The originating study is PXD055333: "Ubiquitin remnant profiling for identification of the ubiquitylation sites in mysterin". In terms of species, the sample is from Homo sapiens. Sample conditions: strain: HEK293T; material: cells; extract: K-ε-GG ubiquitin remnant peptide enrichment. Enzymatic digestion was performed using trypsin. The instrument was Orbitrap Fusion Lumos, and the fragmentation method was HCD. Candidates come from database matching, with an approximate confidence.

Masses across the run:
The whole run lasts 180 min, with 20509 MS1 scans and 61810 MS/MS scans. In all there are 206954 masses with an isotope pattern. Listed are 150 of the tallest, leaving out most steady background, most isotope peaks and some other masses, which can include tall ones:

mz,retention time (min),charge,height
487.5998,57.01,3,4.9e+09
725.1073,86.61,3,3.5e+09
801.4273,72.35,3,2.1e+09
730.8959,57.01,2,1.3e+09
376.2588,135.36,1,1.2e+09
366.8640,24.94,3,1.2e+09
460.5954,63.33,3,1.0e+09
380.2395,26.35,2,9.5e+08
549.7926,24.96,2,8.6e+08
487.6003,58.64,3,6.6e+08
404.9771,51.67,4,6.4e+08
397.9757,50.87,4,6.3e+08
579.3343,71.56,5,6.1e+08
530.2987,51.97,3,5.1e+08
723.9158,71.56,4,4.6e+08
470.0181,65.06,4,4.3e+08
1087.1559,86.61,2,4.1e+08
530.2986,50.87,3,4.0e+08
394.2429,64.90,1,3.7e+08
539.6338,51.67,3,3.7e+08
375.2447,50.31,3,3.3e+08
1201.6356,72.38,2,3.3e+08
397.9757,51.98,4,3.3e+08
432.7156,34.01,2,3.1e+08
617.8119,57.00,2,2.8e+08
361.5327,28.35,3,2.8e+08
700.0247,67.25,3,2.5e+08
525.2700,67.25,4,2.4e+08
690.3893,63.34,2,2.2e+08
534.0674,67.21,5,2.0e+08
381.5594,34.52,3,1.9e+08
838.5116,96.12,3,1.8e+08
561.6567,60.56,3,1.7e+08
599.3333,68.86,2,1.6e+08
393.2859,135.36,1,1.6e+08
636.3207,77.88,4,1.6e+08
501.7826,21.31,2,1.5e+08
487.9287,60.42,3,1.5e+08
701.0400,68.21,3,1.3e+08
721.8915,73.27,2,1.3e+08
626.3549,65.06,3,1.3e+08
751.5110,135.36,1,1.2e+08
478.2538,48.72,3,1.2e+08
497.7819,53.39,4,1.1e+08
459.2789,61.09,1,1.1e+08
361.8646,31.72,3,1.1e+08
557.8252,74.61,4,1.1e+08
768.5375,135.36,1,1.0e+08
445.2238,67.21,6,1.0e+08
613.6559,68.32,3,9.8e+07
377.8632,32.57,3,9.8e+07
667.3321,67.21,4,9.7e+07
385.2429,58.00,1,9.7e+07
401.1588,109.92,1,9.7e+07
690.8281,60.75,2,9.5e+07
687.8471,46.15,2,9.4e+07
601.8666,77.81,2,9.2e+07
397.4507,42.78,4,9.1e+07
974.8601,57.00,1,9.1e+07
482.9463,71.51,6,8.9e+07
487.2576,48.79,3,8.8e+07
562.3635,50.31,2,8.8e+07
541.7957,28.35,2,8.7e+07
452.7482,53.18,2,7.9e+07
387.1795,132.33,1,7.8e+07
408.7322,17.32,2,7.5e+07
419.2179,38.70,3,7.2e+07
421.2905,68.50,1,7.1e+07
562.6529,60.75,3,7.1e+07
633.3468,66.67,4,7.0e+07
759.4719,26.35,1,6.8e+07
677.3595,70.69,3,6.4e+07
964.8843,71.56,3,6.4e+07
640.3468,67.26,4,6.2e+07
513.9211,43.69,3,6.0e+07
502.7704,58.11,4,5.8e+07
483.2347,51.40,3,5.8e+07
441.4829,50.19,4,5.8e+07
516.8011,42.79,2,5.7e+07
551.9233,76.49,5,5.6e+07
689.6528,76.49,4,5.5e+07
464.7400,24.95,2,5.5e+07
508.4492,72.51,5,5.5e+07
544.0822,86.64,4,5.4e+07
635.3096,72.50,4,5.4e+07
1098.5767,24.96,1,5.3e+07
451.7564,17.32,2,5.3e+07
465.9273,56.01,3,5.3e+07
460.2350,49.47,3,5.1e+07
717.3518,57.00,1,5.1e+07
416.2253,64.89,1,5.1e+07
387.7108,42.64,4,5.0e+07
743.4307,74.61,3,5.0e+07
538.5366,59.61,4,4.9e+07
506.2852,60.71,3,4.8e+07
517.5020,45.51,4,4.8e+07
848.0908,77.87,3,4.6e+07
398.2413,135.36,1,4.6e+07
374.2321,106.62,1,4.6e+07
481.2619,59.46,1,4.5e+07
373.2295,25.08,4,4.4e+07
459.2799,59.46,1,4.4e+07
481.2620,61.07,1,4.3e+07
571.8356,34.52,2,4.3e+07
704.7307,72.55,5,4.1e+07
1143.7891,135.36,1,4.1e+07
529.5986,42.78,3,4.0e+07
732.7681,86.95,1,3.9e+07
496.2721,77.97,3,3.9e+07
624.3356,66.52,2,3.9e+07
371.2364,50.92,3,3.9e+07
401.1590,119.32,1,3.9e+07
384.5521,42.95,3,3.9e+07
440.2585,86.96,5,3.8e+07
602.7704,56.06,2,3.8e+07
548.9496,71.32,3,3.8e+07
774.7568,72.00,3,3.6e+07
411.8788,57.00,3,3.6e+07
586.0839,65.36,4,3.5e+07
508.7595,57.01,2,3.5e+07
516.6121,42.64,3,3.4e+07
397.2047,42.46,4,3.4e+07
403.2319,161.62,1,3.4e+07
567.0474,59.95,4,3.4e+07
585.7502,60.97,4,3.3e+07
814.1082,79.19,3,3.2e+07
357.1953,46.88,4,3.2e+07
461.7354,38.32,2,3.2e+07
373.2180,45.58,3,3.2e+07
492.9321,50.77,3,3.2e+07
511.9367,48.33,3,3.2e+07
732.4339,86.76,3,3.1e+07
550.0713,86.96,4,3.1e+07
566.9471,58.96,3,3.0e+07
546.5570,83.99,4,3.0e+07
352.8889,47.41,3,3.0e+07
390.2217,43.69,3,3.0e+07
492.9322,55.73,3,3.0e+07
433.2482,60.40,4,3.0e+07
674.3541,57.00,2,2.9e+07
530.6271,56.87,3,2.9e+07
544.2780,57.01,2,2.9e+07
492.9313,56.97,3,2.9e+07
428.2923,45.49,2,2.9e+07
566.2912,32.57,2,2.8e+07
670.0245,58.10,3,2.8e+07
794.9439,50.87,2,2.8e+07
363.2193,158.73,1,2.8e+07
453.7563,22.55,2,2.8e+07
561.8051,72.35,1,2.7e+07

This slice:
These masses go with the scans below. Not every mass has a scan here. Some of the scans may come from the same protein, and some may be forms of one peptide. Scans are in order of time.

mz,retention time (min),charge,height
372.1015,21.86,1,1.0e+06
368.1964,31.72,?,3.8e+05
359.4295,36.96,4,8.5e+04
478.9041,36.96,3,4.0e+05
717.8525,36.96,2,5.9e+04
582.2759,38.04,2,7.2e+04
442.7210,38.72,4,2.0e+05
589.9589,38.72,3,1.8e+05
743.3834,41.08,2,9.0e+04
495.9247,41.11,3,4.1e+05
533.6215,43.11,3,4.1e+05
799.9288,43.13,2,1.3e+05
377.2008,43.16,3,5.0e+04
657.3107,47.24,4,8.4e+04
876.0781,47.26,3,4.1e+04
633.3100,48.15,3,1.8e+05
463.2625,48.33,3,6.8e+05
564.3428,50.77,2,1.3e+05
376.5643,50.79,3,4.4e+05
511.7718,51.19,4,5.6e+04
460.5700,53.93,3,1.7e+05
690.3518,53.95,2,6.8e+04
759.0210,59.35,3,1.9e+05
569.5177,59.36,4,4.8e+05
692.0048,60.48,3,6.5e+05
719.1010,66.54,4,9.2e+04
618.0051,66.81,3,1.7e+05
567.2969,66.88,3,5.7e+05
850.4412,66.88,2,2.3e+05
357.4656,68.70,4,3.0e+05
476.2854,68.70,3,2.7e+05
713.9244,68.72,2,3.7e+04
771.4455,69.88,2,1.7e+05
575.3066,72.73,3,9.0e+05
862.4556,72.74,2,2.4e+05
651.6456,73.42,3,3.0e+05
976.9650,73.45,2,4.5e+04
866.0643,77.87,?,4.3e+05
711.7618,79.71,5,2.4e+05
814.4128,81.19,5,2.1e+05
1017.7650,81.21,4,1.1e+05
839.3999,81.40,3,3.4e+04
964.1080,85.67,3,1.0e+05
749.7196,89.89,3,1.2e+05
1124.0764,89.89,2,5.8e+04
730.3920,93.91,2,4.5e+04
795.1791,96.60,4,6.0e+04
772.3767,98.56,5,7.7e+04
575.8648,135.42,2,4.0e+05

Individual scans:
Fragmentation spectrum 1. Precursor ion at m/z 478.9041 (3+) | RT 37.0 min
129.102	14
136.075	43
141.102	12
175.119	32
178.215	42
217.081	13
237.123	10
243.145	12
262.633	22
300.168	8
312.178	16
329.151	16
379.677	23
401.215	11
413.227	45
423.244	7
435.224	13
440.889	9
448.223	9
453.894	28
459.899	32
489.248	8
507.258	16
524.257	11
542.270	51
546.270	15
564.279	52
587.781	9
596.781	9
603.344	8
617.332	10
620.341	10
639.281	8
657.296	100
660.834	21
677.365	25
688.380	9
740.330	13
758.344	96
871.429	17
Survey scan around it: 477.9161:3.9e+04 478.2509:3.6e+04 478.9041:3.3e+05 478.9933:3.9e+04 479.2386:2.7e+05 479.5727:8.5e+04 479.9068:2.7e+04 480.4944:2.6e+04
Putative peptide: K[+114.0429]GTYLTDETHR (0.99)
From: Membrane cofactor protein (CD46, P15529)
Annotated peaks:
- 175.119: y1
- 312.178: y2
- 413.227: y3
- 542.270: y4
- 657.296: y5
- 329.151: y5²⁺
- 758.344: y6
- 379.677: y6²⁺
- 871.429: y7
- 596.781: y10²⁺
- 300.168: b2
- 401.215: b3
- 564.279: b4
- 677.365: b5
- 524.257: y4-H2O
- 262.633: y4-H2O²⁺
- 639.281: y5-H2O
- 740.330: y6-H2O
- 587.781: y10-H2O²⁺
- 546.270: b4-H2O
- 217.081: int(TD)
- 435.224: int(GTYL)
- 136.075: immonium Y

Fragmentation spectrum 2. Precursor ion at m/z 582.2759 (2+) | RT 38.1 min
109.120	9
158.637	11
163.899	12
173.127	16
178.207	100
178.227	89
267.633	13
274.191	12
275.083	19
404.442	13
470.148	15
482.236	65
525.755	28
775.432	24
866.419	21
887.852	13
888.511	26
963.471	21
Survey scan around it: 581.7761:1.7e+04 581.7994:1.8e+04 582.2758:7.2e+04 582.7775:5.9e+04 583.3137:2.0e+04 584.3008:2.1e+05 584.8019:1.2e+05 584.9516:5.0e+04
Putative peptide: no confident match

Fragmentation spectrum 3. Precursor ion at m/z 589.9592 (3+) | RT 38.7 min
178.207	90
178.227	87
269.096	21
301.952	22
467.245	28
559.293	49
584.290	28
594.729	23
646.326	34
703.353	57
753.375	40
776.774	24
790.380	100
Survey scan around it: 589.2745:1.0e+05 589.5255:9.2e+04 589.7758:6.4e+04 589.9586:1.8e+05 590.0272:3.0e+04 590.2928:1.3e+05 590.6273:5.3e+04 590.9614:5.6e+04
Putative peptide: KDIESYK[+114.0429]SGSGVNNR (0.65) / K[+114.0429]DIESYKSGSGVNNR (0.25)
These differ only in where the modification sits.
From: Golgi SNAP receptor complex member 1 (GOSR1, O95249)
Annotated peaks (best match):
- 559.293: y5
- 646.326: y6
- 703.353: y7
- 790.380: y8
- 584.290: precursor-NH3³⁺

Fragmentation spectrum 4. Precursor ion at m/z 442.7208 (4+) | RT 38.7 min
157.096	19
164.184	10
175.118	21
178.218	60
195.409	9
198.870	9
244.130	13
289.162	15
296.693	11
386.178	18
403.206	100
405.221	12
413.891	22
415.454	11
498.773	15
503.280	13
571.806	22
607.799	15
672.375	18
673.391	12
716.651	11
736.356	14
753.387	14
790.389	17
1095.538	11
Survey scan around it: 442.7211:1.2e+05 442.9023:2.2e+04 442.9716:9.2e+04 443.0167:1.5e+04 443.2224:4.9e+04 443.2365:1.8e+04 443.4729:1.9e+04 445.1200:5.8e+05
Putative peptide: KDIESYK[+114.0429]SGSGVNNR (0.90)
From: Golgi SNAP receptor complex member 1 (GOSR1, O95249)
Annotated peaks:
- 175.118: y1
- 289.162: y2
- 403.206: y3
- 790.389: y8
- 244.130: b2
- 736.356: b6
- 386.178: y3-NH3
- 157.096: int(GV)

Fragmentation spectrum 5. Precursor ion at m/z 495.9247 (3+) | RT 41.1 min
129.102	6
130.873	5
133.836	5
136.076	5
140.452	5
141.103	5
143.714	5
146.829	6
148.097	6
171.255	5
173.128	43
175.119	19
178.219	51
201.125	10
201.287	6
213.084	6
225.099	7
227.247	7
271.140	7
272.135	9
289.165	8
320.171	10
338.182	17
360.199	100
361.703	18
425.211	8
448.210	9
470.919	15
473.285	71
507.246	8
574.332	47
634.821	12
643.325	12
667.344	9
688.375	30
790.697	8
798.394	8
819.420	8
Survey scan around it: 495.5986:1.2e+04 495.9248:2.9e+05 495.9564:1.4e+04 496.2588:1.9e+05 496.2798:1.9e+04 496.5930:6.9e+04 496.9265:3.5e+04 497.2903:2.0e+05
Putative peptide: SIHSK[+114.0429]MNTLANR (0.99)
From: Golgi SNAP receptor complex member 1 (GOSR1, O95249)
Annotated peaks:
- 175.119: y1
- 289.165: y2
- 360.199: y3
- 473.285: y4
- 574.332: y5
- 688.375: y6
- 819.420: y7
- 643.325: y10²⁺
- 201.125: b2
- 338.182: b3
- 425.211: b4
- 667.344: b5
- 798.394: b6
- 507.246: b8²⁺
- 272.135: y2-NH3
- 634.821: y10-NH3²⁺
- 320.171: b3-H2O
- 448.210: b7-NH3²⁺
- 173.128: a2
- 225.099: int(HS)

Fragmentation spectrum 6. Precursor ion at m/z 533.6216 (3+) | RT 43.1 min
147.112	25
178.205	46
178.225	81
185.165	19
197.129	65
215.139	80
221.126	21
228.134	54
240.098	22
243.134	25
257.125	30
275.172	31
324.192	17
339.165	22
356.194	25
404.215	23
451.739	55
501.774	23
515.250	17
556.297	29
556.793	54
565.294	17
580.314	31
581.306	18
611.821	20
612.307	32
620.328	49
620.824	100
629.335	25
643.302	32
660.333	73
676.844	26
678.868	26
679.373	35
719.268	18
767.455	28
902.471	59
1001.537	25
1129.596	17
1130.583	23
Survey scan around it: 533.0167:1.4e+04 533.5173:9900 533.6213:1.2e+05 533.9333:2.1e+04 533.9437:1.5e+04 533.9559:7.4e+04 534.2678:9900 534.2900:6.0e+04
Putative peptide: EIVQQVK[+114.0429]QQEQK (0.99)
From: Insulin-like growth factor 2 mRNA-binding protein 2 (IGF2BP2, Q9Y6M1)
Annotated peaks:
- 147.112: y1
- 275.172: y2
- 404.215: y3
- 660.333: y5
- 902.471: y6
- 451.739: y6²⁺
- 1001.537: y7
- 1129.596: y8
- 629.335: y9²⁺
- 678.868: y10²⁺
- 243.134: b2
- 515.250: y4-NH3
- 643.302: y5-NH3
- 556.297: y8-H2O²⁺
- 556.793: y8-NH3²⁺
- 620.328: y9-H2O²⁺
- 620.824: y9-NH3²⁺
- 324.192: b3-H2O
- 580.314: b5-H2O
- 679.373: b6-H2O
- 215.139: a2
- 228.134: int(VQ)
- 257.125: int(QQ)
- 356.194: int(VQQ)

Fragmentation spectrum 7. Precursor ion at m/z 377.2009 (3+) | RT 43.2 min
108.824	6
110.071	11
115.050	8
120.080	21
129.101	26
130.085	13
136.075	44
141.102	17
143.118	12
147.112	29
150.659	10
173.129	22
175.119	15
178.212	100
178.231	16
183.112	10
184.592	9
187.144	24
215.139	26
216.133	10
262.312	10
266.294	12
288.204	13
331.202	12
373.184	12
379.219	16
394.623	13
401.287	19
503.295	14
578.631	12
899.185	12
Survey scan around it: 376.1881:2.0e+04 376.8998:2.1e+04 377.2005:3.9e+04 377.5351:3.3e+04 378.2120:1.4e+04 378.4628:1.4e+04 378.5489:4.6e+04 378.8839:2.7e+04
Putative peptide: no reliable match

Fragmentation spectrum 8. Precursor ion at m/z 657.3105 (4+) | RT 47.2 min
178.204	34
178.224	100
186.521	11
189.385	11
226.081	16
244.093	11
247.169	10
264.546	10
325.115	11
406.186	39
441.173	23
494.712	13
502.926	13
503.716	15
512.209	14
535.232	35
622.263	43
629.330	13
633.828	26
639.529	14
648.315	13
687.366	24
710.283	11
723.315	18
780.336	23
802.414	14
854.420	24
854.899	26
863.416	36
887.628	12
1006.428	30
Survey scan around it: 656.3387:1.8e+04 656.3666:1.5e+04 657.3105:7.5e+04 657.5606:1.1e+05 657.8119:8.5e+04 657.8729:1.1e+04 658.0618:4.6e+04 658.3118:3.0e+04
Putative peptide: ENSGAAEK[+114.0429]PVTIHATPEGTSEAC[+57.0215]R (0.90)
From: Insulin-like growth factor 2 mRNA-binding protein 2 (IGF2BP2, Q9Y6M1)
Annotated peaks:
- 406.186: y3
- 535.232: y4
- 622.263: y5
- 723.315: y6
- 780.336: y7
- 1006.428: y9
- 503.716: y9²⁺
- 863.416: y16²⁺
- 244.093: b2
- 494.712: y9-H2O²⁺
- 854.420: y16-H2O²⁺
- 854.899: y16-NH3²⁺
- 226.081: b2-H2O
- 441.173: b5-H2O
- 512.209: b6-H2O

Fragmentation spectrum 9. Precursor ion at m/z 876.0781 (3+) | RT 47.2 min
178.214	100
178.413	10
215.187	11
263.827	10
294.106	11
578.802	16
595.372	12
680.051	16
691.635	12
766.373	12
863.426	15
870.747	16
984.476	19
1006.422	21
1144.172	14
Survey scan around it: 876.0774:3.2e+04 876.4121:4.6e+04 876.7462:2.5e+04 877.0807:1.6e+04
Putative peptide: ENSGAAEK[+114.0429]PVTIHATPEGTSEAC[+57.0215]R (0.60)
From: Insulin-like growth factor 2 mRNA-binding protein 2 (IGF2BP2, Q9Y6M1), if the peptide is right
Annotated peaks:
- 1006.422: y9
- 863.426: y16²⁺
- 984.476: y17²⁺

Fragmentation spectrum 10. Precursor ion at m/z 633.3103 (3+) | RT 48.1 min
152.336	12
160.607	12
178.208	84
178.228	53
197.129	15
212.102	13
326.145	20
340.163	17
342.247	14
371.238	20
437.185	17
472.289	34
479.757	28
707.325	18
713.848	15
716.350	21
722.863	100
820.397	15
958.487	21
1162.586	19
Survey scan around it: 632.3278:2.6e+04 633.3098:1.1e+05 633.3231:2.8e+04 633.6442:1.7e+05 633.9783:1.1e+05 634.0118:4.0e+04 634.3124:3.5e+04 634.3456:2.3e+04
Putative peptide: GGPNQPGQGFK[+114.0429]EDTPVR (0.99)
From: Transcription elongation factor A protein-like 8 (TCEAL8, Q8IYN2)
Annotated peaks:
- 371.238: y3
- 472.289: y4
- 716.350: y6
- 958.487: y7
- 479.757: y7²⁺
- 1162.586: y9
- 722.863: y12²⁺
- 212.102: b3
- 326.145: b4
- 713.848: y12-H2O²⁺
- 437.185: b5-NH3
- 197.129: int(PV)
- 340.163: int(PNQ)

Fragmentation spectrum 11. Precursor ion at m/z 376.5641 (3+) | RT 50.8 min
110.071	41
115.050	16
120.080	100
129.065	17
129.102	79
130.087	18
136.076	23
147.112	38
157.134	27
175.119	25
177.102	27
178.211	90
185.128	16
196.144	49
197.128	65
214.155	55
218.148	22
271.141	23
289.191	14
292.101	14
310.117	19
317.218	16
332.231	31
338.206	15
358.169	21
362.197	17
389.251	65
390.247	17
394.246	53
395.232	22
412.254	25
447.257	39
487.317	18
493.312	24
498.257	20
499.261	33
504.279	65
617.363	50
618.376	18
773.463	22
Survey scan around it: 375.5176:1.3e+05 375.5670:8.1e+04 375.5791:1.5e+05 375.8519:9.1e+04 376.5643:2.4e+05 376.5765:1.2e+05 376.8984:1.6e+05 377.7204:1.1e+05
Putative peptide: QILGVIDK[+114.0429]K (0.99)
From: Caprin-1 (CAPRIN1, Q14444)
Annotated peaks:
- 147.112: y1
- 389.251: y2
- 504.279: y3
- 617.363: y4
- 773.463: y6
- 412.254: b4
- 129.102: y1-H2O
- 130.087: y1-NH3
- 338.206: b3-NH3
- 394.246: b4-H2O
- 395.232: b4-NH3
- 493.312: b5-H2O
- 214.155: a2

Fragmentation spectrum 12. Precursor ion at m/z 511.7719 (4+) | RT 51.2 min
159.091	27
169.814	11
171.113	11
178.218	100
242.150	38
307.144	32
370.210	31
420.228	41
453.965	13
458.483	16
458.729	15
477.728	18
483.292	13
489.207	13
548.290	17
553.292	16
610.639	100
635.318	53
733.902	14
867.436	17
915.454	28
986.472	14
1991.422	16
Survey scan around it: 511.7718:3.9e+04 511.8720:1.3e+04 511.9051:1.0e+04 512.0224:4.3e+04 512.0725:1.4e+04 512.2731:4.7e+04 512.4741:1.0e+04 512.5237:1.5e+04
Putative peptide: LQQIK[+114.0429]EKPSGWSQIC[+57.0215]K (0.60) / LQQIKEK[+114.0429]PSGWSQIC[+57.0215]K (0.30)
These differ only in where the modification sits.
From: Integrator complex subunit 2 (INTS2, Q9H0H0)
Annotated peaks (best match):
- 307.144: y2
- 420.228: y3
- 548.290: y4
- 635.318: y5
- 242.150: b2
- 370.210: b3
- 483.292: b4
- 159.091: immonium W

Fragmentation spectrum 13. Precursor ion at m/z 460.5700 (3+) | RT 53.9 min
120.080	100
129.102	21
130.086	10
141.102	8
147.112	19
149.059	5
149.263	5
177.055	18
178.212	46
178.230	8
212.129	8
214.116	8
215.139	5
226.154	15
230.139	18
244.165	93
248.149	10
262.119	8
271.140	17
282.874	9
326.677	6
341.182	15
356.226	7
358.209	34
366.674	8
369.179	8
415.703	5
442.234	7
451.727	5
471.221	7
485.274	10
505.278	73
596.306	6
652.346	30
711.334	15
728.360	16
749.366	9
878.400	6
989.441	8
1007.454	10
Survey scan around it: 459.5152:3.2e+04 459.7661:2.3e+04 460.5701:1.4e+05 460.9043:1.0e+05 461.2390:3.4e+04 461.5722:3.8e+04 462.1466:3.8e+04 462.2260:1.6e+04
Putative peptide: LK[+114.0429]EENFFNPK (0.99)
From: Insulin-like growth factor 2 mRNA-binding protein 2 (IGF2BP2, Q9Y6M1)
Annotated peaks:
- 147.112: y1
- 244.165: y2
- 358.209: y3
- 505.278: y4
- 652.346: y5
- 326.677: y5²⁺
- 356.226: b2
- 485.274: b3
- 728.360: b5
- 129.102: y1-H2O
- 130.086: y1-NH3
- 226.154: y2-H2O
- 341.182: y3-NH3
- 749.366: y6-NH3
- 878.400: y7-NH3
- 1007.454: y8-NH3
- 596.306: b4-H2O
- 711.334: b5-NH3
- 262.119: int(NF)
- 120.080: immonium F

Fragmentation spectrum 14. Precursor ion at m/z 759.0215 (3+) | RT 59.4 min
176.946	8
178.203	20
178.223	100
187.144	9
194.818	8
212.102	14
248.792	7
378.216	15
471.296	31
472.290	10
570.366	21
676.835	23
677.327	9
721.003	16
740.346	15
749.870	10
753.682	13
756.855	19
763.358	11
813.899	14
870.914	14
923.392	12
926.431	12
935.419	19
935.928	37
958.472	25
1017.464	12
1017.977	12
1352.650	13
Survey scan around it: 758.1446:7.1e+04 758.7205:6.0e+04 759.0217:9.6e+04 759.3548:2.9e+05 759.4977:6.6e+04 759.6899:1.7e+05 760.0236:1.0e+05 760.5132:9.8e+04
Putative peptide: K[+114.0429]YEDIC[+57.0215]PSTHNMDVPNIK (0.90)
From: Eukaryotic translation initiation factor 5A-1 (EIF5A, P63241) (or a close relative)
Annotated peaks:
- 471.296: y4
- 570.366: y5
- 1352.650: y12
- 676.835: y12²⁺
- 756.855: y13²⁺
- 870.914: y15²⁺
- 935.419: y16²⁺
- 763.358: b5
- 923.392: b6
- 926.431: y16-H2O²⁺
- 378.216: a2
- 935.928: y16²⁺ isotope

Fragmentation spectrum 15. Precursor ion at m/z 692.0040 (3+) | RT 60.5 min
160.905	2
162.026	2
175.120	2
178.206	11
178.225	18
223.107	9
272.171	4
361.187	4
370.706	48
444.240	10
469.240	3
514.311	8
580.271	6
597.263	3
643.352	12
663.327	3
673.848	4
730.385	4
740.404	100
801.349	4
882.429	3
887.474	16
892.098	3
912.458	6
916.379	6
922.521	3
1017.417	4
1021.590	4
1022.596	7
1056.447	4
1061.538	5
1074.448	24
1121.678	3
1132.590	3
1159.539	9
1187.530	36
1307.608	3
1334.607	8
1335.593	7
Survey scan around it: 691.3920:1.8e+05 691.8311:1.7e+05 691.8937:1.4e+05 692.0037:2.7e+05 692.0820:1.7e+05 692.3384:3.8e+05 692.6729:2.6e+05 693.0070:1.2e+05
Putative peptide: SYGQDHLDTGLFPEK[+114.0429]PR (0.99)
From: Sodium-dependent multivitamin transporter (SLC5A6, Q9Y289)
Annotated peaks:
- 175.120: y1
- 272.171: y2
- 514.311: y3
- 643.352: y4
- 740.404: y5
- 370.706: y5²⁺
- 887.474: y6
- 444.240: y6²⁺
- 912.458: y15²⁺
- 801.349: b7
- 916.379: b8
- 1017.417: b9
- 1074.448: b10
- 1187.530: b11
- 1334.607: b12
- 1056.447: b10-H2O
- 223.107: a2
- 1159.539: a11
- 469.240: int(PEK[+114.0429])

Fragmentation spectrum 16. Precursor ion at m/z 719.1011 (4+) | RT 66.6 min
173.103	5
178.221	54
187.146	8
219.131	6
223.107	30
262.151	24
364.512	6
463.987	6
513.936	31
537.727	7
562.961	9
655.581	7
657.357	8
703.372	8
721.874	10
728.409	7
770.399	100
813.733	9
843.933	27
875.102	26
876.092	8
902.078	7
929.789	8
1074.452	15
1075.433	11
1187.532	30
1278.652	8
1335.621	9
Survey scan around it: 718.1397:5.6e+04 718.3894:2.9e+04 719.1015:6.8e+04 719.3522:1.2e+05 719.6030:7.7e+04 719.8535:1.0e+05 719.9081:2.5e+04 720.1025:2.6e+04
Putative peptide: SYGQDHLDTGLFPEK[+114.0429]PRN[+0.9840]GVLGDSR (0.35)
From: Sodium-dependent multivitamin transporter (SLC5A6, Q9Y289), if the peptide is right
Annotated peaks:
- 262.151: y2
- 703.372: y7
- 657.357: y11²⁺
- 721.874: y12²⁺
- 770.399: y13²⁺
- 513.936: y13³⁺
- 843.933: y14²⁺
- 562.961: y14³⁺
- 875.102: y23³⁺
- 1074.452: b10
- 537.727: b10²⁺
- 1187.532: b11
- 223.107: a2

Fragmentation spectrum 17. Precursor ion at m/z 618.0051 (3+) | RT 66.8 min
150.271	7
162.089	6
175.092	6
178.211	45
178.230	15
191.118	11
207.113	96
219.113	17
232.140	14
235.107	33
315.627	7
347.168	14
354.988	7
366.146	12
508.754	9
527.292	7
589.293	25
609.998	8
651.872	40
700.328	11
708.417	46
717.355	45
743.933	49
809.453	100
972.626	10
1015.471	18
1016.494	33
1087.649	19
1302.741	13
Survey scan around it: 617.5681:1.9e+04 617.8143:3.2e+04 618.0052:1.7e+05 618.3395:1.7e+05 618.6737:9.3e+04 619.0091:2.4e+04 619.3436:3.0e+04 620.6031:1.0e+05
Putative peptide: SFMALSQDIQKTIK[+114.0429]K (0.50) / SFMALSQDIQK[+114.0429]TIKK (0.25) / SFMALSQDIQKTIKK[+114.0429] (0.15)
These differ only in where the modification sits.
From: Caprin-1 (CAPRIN1, Q14444)
Annotated peaks (best match):
- 972.626: y7
- 1087.649: y8
- 1302.741: y10
- 651.872: y10²⁺
- 708.417: y11²⁺
- 743.933: y12²⁺
- 809.453: y13²⁺
- 235.107: b2
- 366.146: b3
- 207.113: a2

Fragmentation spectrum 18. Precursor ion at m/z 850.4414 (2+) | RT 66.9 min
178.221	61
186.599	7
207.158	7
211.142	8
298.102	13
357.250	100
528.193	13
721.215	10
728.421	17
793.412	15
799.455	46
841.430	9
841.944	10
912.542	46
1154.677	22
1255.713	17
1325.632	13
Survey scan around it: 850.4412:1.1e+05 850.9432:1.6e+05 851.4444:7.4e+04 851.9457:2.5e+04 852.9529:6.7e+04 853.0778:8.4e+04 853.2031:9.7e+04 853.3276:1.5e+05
Putative peptide: EADETK[+114.0429]LAEEIPLK (0.90)
From: Insulin-like growth factor 2 mRNA-binding protein 2 (IGF2BP2, Q9Y6M1)
Annotated peaks:
- 357.250: y3
- 728.421: y6
- 799.455: y7
- 912.542: y8
- 1154.677: y9
- 1255.713: y10
- 298.102: b3-H2O
- 528.193: b5-H2O
- 1325.632: b11-H2O
- 841.430: precursor-H2O²⁺
- 211.142: int(IP)

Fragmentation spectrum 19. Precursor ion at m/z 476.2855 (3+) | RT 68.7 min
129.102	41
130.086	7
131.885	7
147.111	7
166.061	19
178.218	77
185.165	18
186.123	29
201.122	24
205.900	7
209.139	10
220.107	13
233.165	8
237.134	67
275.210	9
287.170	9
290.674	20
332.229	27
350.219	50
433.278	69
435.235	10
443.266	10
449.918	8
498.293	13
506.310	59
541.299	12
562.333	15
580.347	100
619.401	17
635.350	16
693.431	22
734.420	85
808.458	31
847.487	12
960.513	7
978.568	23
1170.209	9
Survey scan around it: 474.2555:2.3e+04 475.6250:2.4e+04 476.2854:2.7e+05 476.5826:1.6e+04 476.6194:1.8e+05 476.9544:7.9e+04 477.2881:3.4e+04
Putative peptide: VHLVGIDIFTGKK (0.99)
From: Eukaryotic translation initiation factor 5A-1 (EIF5A, P63241) (or a close relative)
Annotated peaks:
- 147.111: y1
- 275.210: y2
- 332.229: y3
- 433.278: y4
- 580.347: y5
- 290.674: y5²⁺
- 693.431: y6
- 808.458: y7
- 978.568: y9
- 443.266: y12³⁺
- 237.134: b2
- 350.219: b3
- 506.310: b5
- 619.401: b6
- 734.420: b7
- 129.102: y1-H2O
- 130.086: y1-NH3
- 562.333: y5-H2O
- 209.139: a2
- 186.123: int(GK)
- 287.170: int(TGK)

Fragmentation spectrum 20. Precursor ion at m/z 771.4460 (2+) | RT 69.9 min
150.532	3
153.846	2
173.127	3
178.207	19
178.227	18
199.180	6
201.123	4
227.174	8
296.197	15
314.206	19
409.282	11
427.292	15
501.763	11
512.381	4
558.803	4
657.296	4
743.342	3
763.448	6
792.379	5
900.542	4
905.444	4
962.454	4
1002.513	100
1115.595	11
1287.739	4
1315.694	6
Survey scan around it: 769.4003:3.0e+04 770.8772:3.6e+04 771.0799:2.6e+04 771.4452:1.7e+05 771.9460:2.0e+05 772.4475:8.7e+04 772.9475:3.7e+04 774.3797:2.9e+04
Putative peptide: LLSLLPLSC[+57.0215]QK[+114.0429]R (0.90)
From: Sodium-dependent multivitamin transporter (SLC5A6, Q9Y289)
Annotated peaks:
- 792.379: y5
- 1002.513: y7
- 501.763: y7²⁺
- 1115.595: y8
- 1315.694: y10
- 227.174: b2
- 314.206: b3
- 427.292: b4
- 296.197: b3-H2O
- 409.282: b4-H2O
- 199.180: a2
- 173.127: int(LS-CO)
- 201.123: int(LS)

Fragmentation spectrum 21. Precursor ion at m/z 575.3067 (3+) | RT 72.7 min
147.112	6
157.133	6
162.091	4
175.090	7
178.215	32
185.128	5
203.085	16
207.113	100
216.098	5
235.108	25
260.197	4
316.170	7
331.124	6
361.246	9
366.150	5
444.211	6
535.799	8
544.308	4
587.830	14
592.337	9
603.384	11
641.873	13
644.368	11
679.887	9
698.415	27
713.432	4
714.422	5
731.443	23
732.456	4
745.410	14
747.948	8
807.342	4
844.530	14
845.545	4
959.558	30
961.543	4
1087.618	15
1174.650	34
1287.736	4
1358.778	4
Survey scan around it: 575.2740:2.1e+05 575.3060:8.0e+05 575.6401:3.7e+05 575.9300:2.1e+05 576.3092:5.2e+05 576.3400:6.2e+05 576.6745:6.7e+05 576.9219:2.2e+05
Putative peptide: SFMALSQDIQK[+114.0429]TIK (0.99)
From: Caprin-1 (CAPRIN1, Q14444)
Annotated peaks:
- 147.112: y1
- 260.197: y2
- 361.246: y3
- 603.384: y4
- 731.443: y5
- 844.530: y6
- 959.558: y7
- 1087.618: y8
- 544.308: y8²⁺
- 1174.650: y9
- 587.830: y9²⁺
- 1287.736: y10
- 644.368: y10²⁺
- 1358.778: y11
- 679.887: y11²⁺
- 745.410: y12²⁺
- 235.108: b2
- 366.150: b3
- 713.432: y5-H2O
- 714.422: y5-NH3
- 535.799: y8-NH3²⁺
- 207.113: a2
- 157.133: int(AL-CO)
- 175.090: int(MA-CO)
- 185.128: int(AL)
- 203.085: int(MA)
- 216.098: int(SQ)
- 316.170: int(MAL)
- 331.124: int(SQD)
- 444.211: int(LSQD)

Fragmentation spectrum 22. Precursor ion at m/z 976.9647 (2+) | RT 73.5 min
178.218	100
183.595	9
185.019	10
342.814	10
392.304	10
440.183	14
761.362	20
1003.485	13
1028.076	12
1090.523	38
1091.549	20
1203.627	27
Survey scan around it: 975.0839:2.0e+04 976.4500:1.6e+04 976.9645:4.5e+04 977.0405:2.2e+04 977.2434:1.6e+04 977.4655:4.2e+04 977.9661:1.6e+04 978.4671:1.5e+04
Putative peptide: FYEFYLSK[+114.0429]C[+57.0215]PESLR (0.90)
From: Zinc finger MYM-type protein 3 (ZMYM3, Q14202)
Annotated peaks:
- 761.362: y6
- 1003.485: y7
- 1090.523: y8
- 1203.627: y9
- 440.183: b3

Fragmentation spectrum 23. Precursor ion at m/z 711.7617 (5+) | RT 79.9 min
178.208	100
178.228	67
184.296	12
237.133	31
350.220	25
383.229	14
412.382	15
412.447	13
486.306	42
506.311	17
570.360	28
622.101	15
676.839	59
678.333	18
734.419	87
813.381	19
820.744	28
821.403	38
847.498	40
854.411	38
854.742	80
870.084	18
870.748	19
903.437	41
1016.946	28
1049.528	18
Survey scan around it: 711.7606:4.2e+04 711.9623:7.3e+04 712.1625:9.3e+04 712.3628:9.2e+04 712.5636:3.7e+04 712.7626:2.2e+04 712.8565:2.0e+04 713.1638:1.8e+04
Compared with scan 19, this peptide measures about 2127.94 Da heavier. Recurring here: that scan's b2, b3, b5 and b7.
Putative peptide: VHLVGIDIFTGK[+114.0429]KYEDIC[+57.0215]PSTHNMDVPNIK (0.50) / VHLVGIDIFTGKK[+114.0429]YEDIC[+57.0215]PSTHNMDVPNIK (0.40)
These differ only in where the modification sits.
From: Eukaryotic translation initiation factor 5A-1 (EIF5A, P63241) (or a close relative)
Annotated peaks (best match):
- 570.360: y5
- 676.839: y12²⁺
- 813.381: y14²⁺
- 1016.946: y17²⁺
- 854.411: y21³⁺
- 903.437: y22³⁺
- 237.133: b2
- 350.220: b3
- 506.311: b5
- 734.419: b7
- 847.498: b8
- 1049.528: y9-H2O
- 854.742: y21³⁺ isotope

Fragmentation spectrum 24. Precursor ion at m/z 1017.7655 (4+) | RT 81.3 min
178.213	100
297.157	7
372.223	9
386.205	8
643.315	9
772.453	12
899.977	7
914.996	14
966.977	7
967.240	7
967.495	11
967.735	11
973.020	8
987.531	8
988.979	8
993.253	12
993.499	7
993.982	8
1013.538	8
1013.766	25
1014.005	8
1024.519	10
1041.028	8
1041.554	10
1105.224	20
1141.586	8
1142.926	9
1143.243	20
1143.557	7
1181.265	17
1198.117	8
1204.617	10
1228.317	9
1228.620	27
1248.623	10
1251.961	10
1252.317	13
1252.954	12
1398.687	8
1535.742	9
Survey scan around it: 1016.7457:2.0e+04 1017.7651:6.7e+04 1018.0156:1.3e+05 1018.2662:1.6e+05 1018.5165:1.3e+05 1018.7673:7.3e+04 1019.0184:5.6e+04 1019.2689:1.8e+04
Putative peptide: VSQAAADLK[+114.0429]QFC[+57.0215]LQNAQHDPLLTGVSSSTNPFRPQK (0.90)
From: Guanine nucleotide-binding protein G(I)/G(S)/G(O) subunit gamma-5 (GNG5, P63218) (or a close relative)
Annotated peaks:
- 372.223: y3
- 772.453: y6
- 987.531: y8
- 1248.623: y11
- 914.996: y17²⁺
- 1041.028: y19²⁺
- 1535.742: y27²⁺
- 1204.617: y31³⁺
- 1251.961: y33³⁺
- 386.205: b4
- 643.315: b7
- 297.157: b3-H2O

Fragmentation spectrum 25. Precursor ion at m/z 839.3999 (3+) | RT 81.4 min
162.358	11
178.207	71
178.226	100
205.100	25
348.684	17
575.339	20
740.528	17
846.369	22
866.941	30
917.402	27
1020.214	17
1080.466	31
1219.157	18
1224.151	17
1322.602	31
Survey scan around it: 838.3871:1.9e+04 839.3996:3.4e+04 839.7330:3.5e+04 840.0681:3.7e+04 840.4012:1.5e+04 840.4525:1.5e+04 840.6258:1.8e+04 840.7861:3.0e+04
Putative peptide: TM[+15.9949]GVMFTPLTVK[+114.0429]YAYYDTER (0.45) / TMGVM[+15.9949]FTPLTVK[+114.0429]YAYYDTER (0.45)
These differ only in where the modification sits.
From: Eukaryotic translation initiation factor 3 subunit F (EIF3F, O00303)
Annotated peaks (best match):
- 846.369: y6
- 917.402: y7
- 1080.466: y8
- 1322.602: y9
- 866.941: y13²⁺

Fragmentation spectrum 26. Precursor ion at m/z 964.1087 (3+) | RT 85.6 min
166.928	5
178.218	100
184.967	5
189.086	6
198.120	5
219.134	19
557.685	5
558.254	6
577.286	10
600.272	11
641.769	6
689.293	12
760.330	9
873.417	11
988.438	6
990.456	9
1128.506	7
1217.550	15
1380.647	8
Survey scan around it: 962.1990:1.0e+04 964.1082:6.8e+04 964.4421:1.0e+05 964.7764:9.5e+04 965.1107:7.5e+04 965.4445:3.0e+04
Putative peptide: DK[+114.0429]EAMALDGTAYQGSSSTC[+57.0215]ILQETSL (0.90)
From: Sodium-dependent multivitamin transporter (SLC5A6, Q9Y289)
Annotated peaks:
- 219.134: y2
- 577.286: y5
- 558.254: b4
- 689.293: b5
- 760.330: b6
- 873.417: b7
- 988.438: b8
- 1217.550: b11
- 1128.506: b10-H2O
- 600.272: b11-H2O²⁺
- 189.086: int(ST)

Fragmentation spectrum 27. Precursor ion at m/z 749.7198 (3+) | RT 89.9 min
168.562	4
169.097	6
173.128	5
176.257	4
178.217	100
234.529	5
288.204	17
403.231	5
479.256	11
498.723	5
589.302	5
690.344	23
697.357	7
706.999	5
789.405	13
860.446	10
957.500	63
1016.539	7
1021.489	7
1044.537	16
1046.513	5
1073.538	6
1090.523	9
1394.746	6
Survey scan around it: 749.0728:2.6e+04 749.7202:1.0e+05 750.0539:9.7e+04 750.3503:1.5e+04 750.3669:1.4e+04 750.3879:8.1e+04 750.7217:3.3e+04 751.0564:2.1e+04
Putative peptide: [+42.0106]-MNK[+114.0429]LYIGNLSPAVTADDLR (0.99)
From: Insulin-like growth factor 2 mRNA-binding protein 2 (IGF2BP2, Q9Y6M1)
Annotated peaks:
- 288.204: y2
- 403.231: y3
- 589.302: y5
- 690.344: y6
- 789.405: y7
- 860.446: y8
- 957.500: y9
- 479.256: y9²⁺
- 1044.537: y10
- 1090.523: b8
- 169.097: int(PA)

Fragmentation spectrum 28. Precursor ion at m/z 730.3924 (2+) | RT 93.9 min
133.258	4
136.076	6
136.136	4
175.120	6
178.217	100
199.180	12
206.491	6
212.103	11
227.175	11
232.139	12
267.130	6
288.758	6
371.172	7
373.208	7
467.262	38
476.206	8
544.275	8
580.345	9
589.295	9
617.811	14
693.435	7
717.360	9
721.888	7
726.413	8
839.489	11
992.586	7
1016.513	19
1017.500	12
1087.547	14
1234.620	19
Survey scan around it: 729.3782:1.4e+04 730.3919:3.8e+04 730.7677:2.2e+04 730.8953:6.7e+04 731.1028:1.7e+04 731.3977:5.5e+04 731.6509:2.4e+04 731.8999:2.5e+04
Putative peptide: none found

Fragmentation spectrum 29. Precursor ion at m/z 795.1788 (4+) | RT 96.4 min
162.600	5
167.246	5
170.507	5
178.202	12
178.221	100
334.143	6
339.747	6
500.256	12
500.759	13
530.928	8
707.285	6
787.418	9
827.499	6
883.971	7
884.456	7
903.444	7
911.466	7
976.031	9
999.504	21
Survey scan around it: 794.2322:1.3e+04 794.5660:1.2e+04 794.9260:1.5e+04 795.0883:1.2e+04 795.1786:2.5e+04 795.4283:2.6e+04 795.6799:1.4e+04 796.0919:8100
Putative peptide: K[+114.0429]LPLAGQVLLKSGYAFVDYPDQNWAIR at M+1 (0.40) / KLPLAGQVLLK[+114.0429]SGYAFVDYPDQNWAIR at M+1 (0.20)
These differ only in where the modification sits.
From: Insulin-like growth factor 2 mRNA-binding protein 2 (IGF2BP2, Q9Y6M1), if the peptide is right
Annotated peaks (best match):
- 787.418: y6
- 999.504: y8
- 500.256: y8²⁺
- 827.499: b15²⁺
- 500.759: y8²⁺ isotope

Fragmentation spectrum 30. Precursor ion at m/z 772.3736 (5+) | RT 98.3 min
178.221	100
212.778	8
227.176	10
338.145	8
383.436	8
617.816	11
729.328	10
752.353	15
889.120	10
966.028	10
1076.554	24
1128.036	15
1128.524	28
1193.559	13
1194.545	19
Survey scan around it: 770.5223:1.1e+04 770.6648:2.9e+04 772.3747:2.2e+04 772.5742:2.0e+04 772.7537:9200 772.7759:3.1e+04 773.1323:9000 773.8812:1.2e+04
Putative peptide: no confident match

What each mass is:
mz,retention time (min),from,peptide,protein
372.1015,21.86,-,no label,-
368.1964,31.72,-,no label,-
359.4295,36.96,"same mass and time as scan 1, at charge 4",K[+114.0429]GTYLTDETHR,CD46
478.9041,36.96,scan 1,K[+114.0429]GTYLTDETHR,CD46
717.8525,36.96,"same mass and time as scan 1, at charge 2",K[+114.0429]GTYLTDETHR,CD46
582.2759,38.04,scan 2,no label,-
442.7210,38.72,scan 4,KDIESYK[+114.0429]SGSGVNNR,GOSR1
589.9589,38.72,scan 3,KDIESYK[+114.0429]SGSGVNNR (site uncertain),GOSR1
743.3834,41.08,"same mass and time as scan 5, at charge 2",SIHSK[+114.0429]MNTLANR,GOSR1
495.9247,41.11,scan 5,SIHSK[+114.0429]MNTLANR,GOSR1
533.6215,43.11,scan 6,EIVQQVK[+114.0429]QQEQK,IGF2BP2
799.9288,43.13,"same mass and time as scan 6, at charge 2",EIVQQVK[+114.0429]QQEQK,IGF2BP2
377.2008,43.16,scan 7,no label,-
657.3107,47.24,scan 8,ENSGAAEK[+114.0429]PVTIHATPEGTSEAC[+57.0215]R,IGF2BP2
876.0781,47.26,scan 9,ENSGAAEK[+114.0429]PVTIHATPEGTSEAC[+57.0215]R (uncertain),"IGF2BP2, if the peptide is right"
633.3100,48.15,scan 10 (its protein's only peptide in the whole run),GGPNQPGQGFK[+114.0429]EDTPVR,TCEAL8 (rests on one peptide)
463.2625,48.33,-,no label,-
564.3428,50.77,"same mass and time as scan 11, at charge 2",QILGVIDK[+114.0429]K,CAPRIN1
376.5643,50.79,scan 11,QILGVIDK[+114.0429]K,CAPRIN1
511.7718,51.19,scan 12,LQQIK[+114.0429]EKPSGWSQIC[+57.0215]K (site uncertain),INTS2
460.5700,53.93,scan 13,LK[+114.0429]EENFFNPK,IGF2BP2
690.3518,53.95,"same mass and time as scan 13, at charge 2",LK[+114.0429]EENFFNPK,IGF2BP2
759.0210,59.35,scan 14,K[+114.0429]YEDIC[+57.0215]PSTHNMDVPNIK,EIF5A (or a close relative)
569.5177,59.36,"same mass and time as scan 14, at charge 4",K[+114.0429]YEDIC[+57.0215]PSTHNMDVPNIK,EIF5A (or a close relative)
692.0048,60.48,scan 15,SYGQDHLDTGLFPEK[+114.0429]PR,SLC5A6
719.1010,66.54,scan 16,SYGQDHLDTGLFPEK[+114.0429]PRN[+0.9840]GVLGDSR (only a guess),"SLC5A6, if the peptide is right"
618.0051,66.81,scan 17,SFMALSQDIQKTIK[+114.0429]K (site uncertain),CAPRIN1
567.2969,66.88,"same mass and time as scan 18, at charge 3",EADETK[+114.0429]LAEEIPLK,IGF2BP2
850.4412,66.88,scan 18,EADETK[+114.0429]LAEEIPLK,IGF2BP2
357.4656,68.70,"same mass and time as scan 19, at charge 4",VHLVGIDIFTGKK,EIF5A (or a close relative)
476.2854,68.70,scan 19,VHLVGIDIFTGKK,EIF5A (or a close relative)
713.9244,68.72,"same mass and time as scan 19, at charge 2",VHLVGIDIFTGKK,EIF5A (or a close relative)
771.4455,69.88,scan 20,LLSLLPLSC[+57.0215]QK[+114.0429]R,SLC5A6
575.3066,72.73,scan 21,SFMALSQDIQK[+114.0429]TIK,CAPRIN1
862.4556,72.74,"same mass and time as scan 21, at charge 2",SFMALSQDIQK[+114.0429]TIK,CAPRIN1
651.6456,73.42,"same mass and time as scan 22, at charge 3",FYEFYLSK[+114.0429]C[+57.0215]PESLR,ZMYM3
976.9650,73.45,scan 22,FYEFYLSK[+114.0429]C[+57.0215]PESLR,ZMYM3
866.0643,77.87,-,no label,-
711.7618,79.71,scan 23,VHLVGIDIFTGK[+114.0429]KYEDIC[+57.0215]PSTHNMDVPNIK (site uncertain),EIF5A (or a close relative)
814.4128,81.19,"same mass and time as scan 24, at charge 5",VSQAAADLK[+114.0429]QFC[+57.0215]LQNAQHDPLLTGVSSSTNPFRPQK,GNG5 (or a close relative)
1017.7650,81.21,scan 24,VSQAAADLK[+114.0429]QFC[+57.0215]LQNAQHDPLLTGVSSSTNPFRPQK,GNG5 (or a close relative)
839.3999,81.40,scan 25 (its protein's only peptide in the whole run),TM[+15.9949]GVMFTPLTVK[+114.0429]YAYYDTER (site uncertain),EIF3F (rests on one peptide)
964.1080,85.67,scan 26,DK[+114.0429]EAMALDGTAYQGSSSTC[+57.0215]ILQETSL,SLC5A6
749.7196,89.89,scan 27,[+42.0106]-MNK[+114.0429]LYIGNLSPAVTADDLR,IGF2BP2
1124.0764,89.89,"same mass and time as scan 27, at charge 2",[+42.0106]-MNK[+114.0429]LYIGNLSPAVTADDLR,IGF2BP2
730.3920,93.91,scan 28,no label,-
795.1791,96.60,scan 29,K[+114.0429]LPLAGQVLLKSGYAFVDYPDQNWAIR at M+1 (only a guess),"IGF2BP2, if the peptide is right"
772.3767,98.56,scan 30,no label,-
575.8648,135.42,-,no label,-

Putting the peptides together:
- Scans 3, 4 and 5: 2 peptides of Golgi SNAP receptor complex member 1 (GOSR1, O95249). These scans cover residues 144-158 and 200-211 of its 250 residues.
- Scans 6, 8, 13, 18 and 27: 5 peptides of Insulin-like growth factor 2 mRNA-binding protein 2 (IGF2BP2, Q9Y6M1). These scans cover residues 2-20, 233-256, 265-278, 496-505 and 577-588 of its 599 residues. Scans 9 and 29 may belong here too.
- Scans 11, 17 and 21: 3 peptides of Caprin-1 (CAPRIN1, Q14444). These scans cover residues 56-64 and 115-129 of its 709 residues.
- Scans 14, 19 and 23: 3 peptides of Eukaryotic translation initiation factor 5A-1 (EIF5A, P63241). These scans cover residues 56-85 of its 154 residues. Each could also come from a close relative.
- Scans 15, 20 and 26: 3 peptides of Sodium-dependent multivitamin transporter (SLC5A6, Q9Y289). These scans cover residues 569-580, 585-601 and 610-635 of its 635 residues. Scan 16 may belong here too.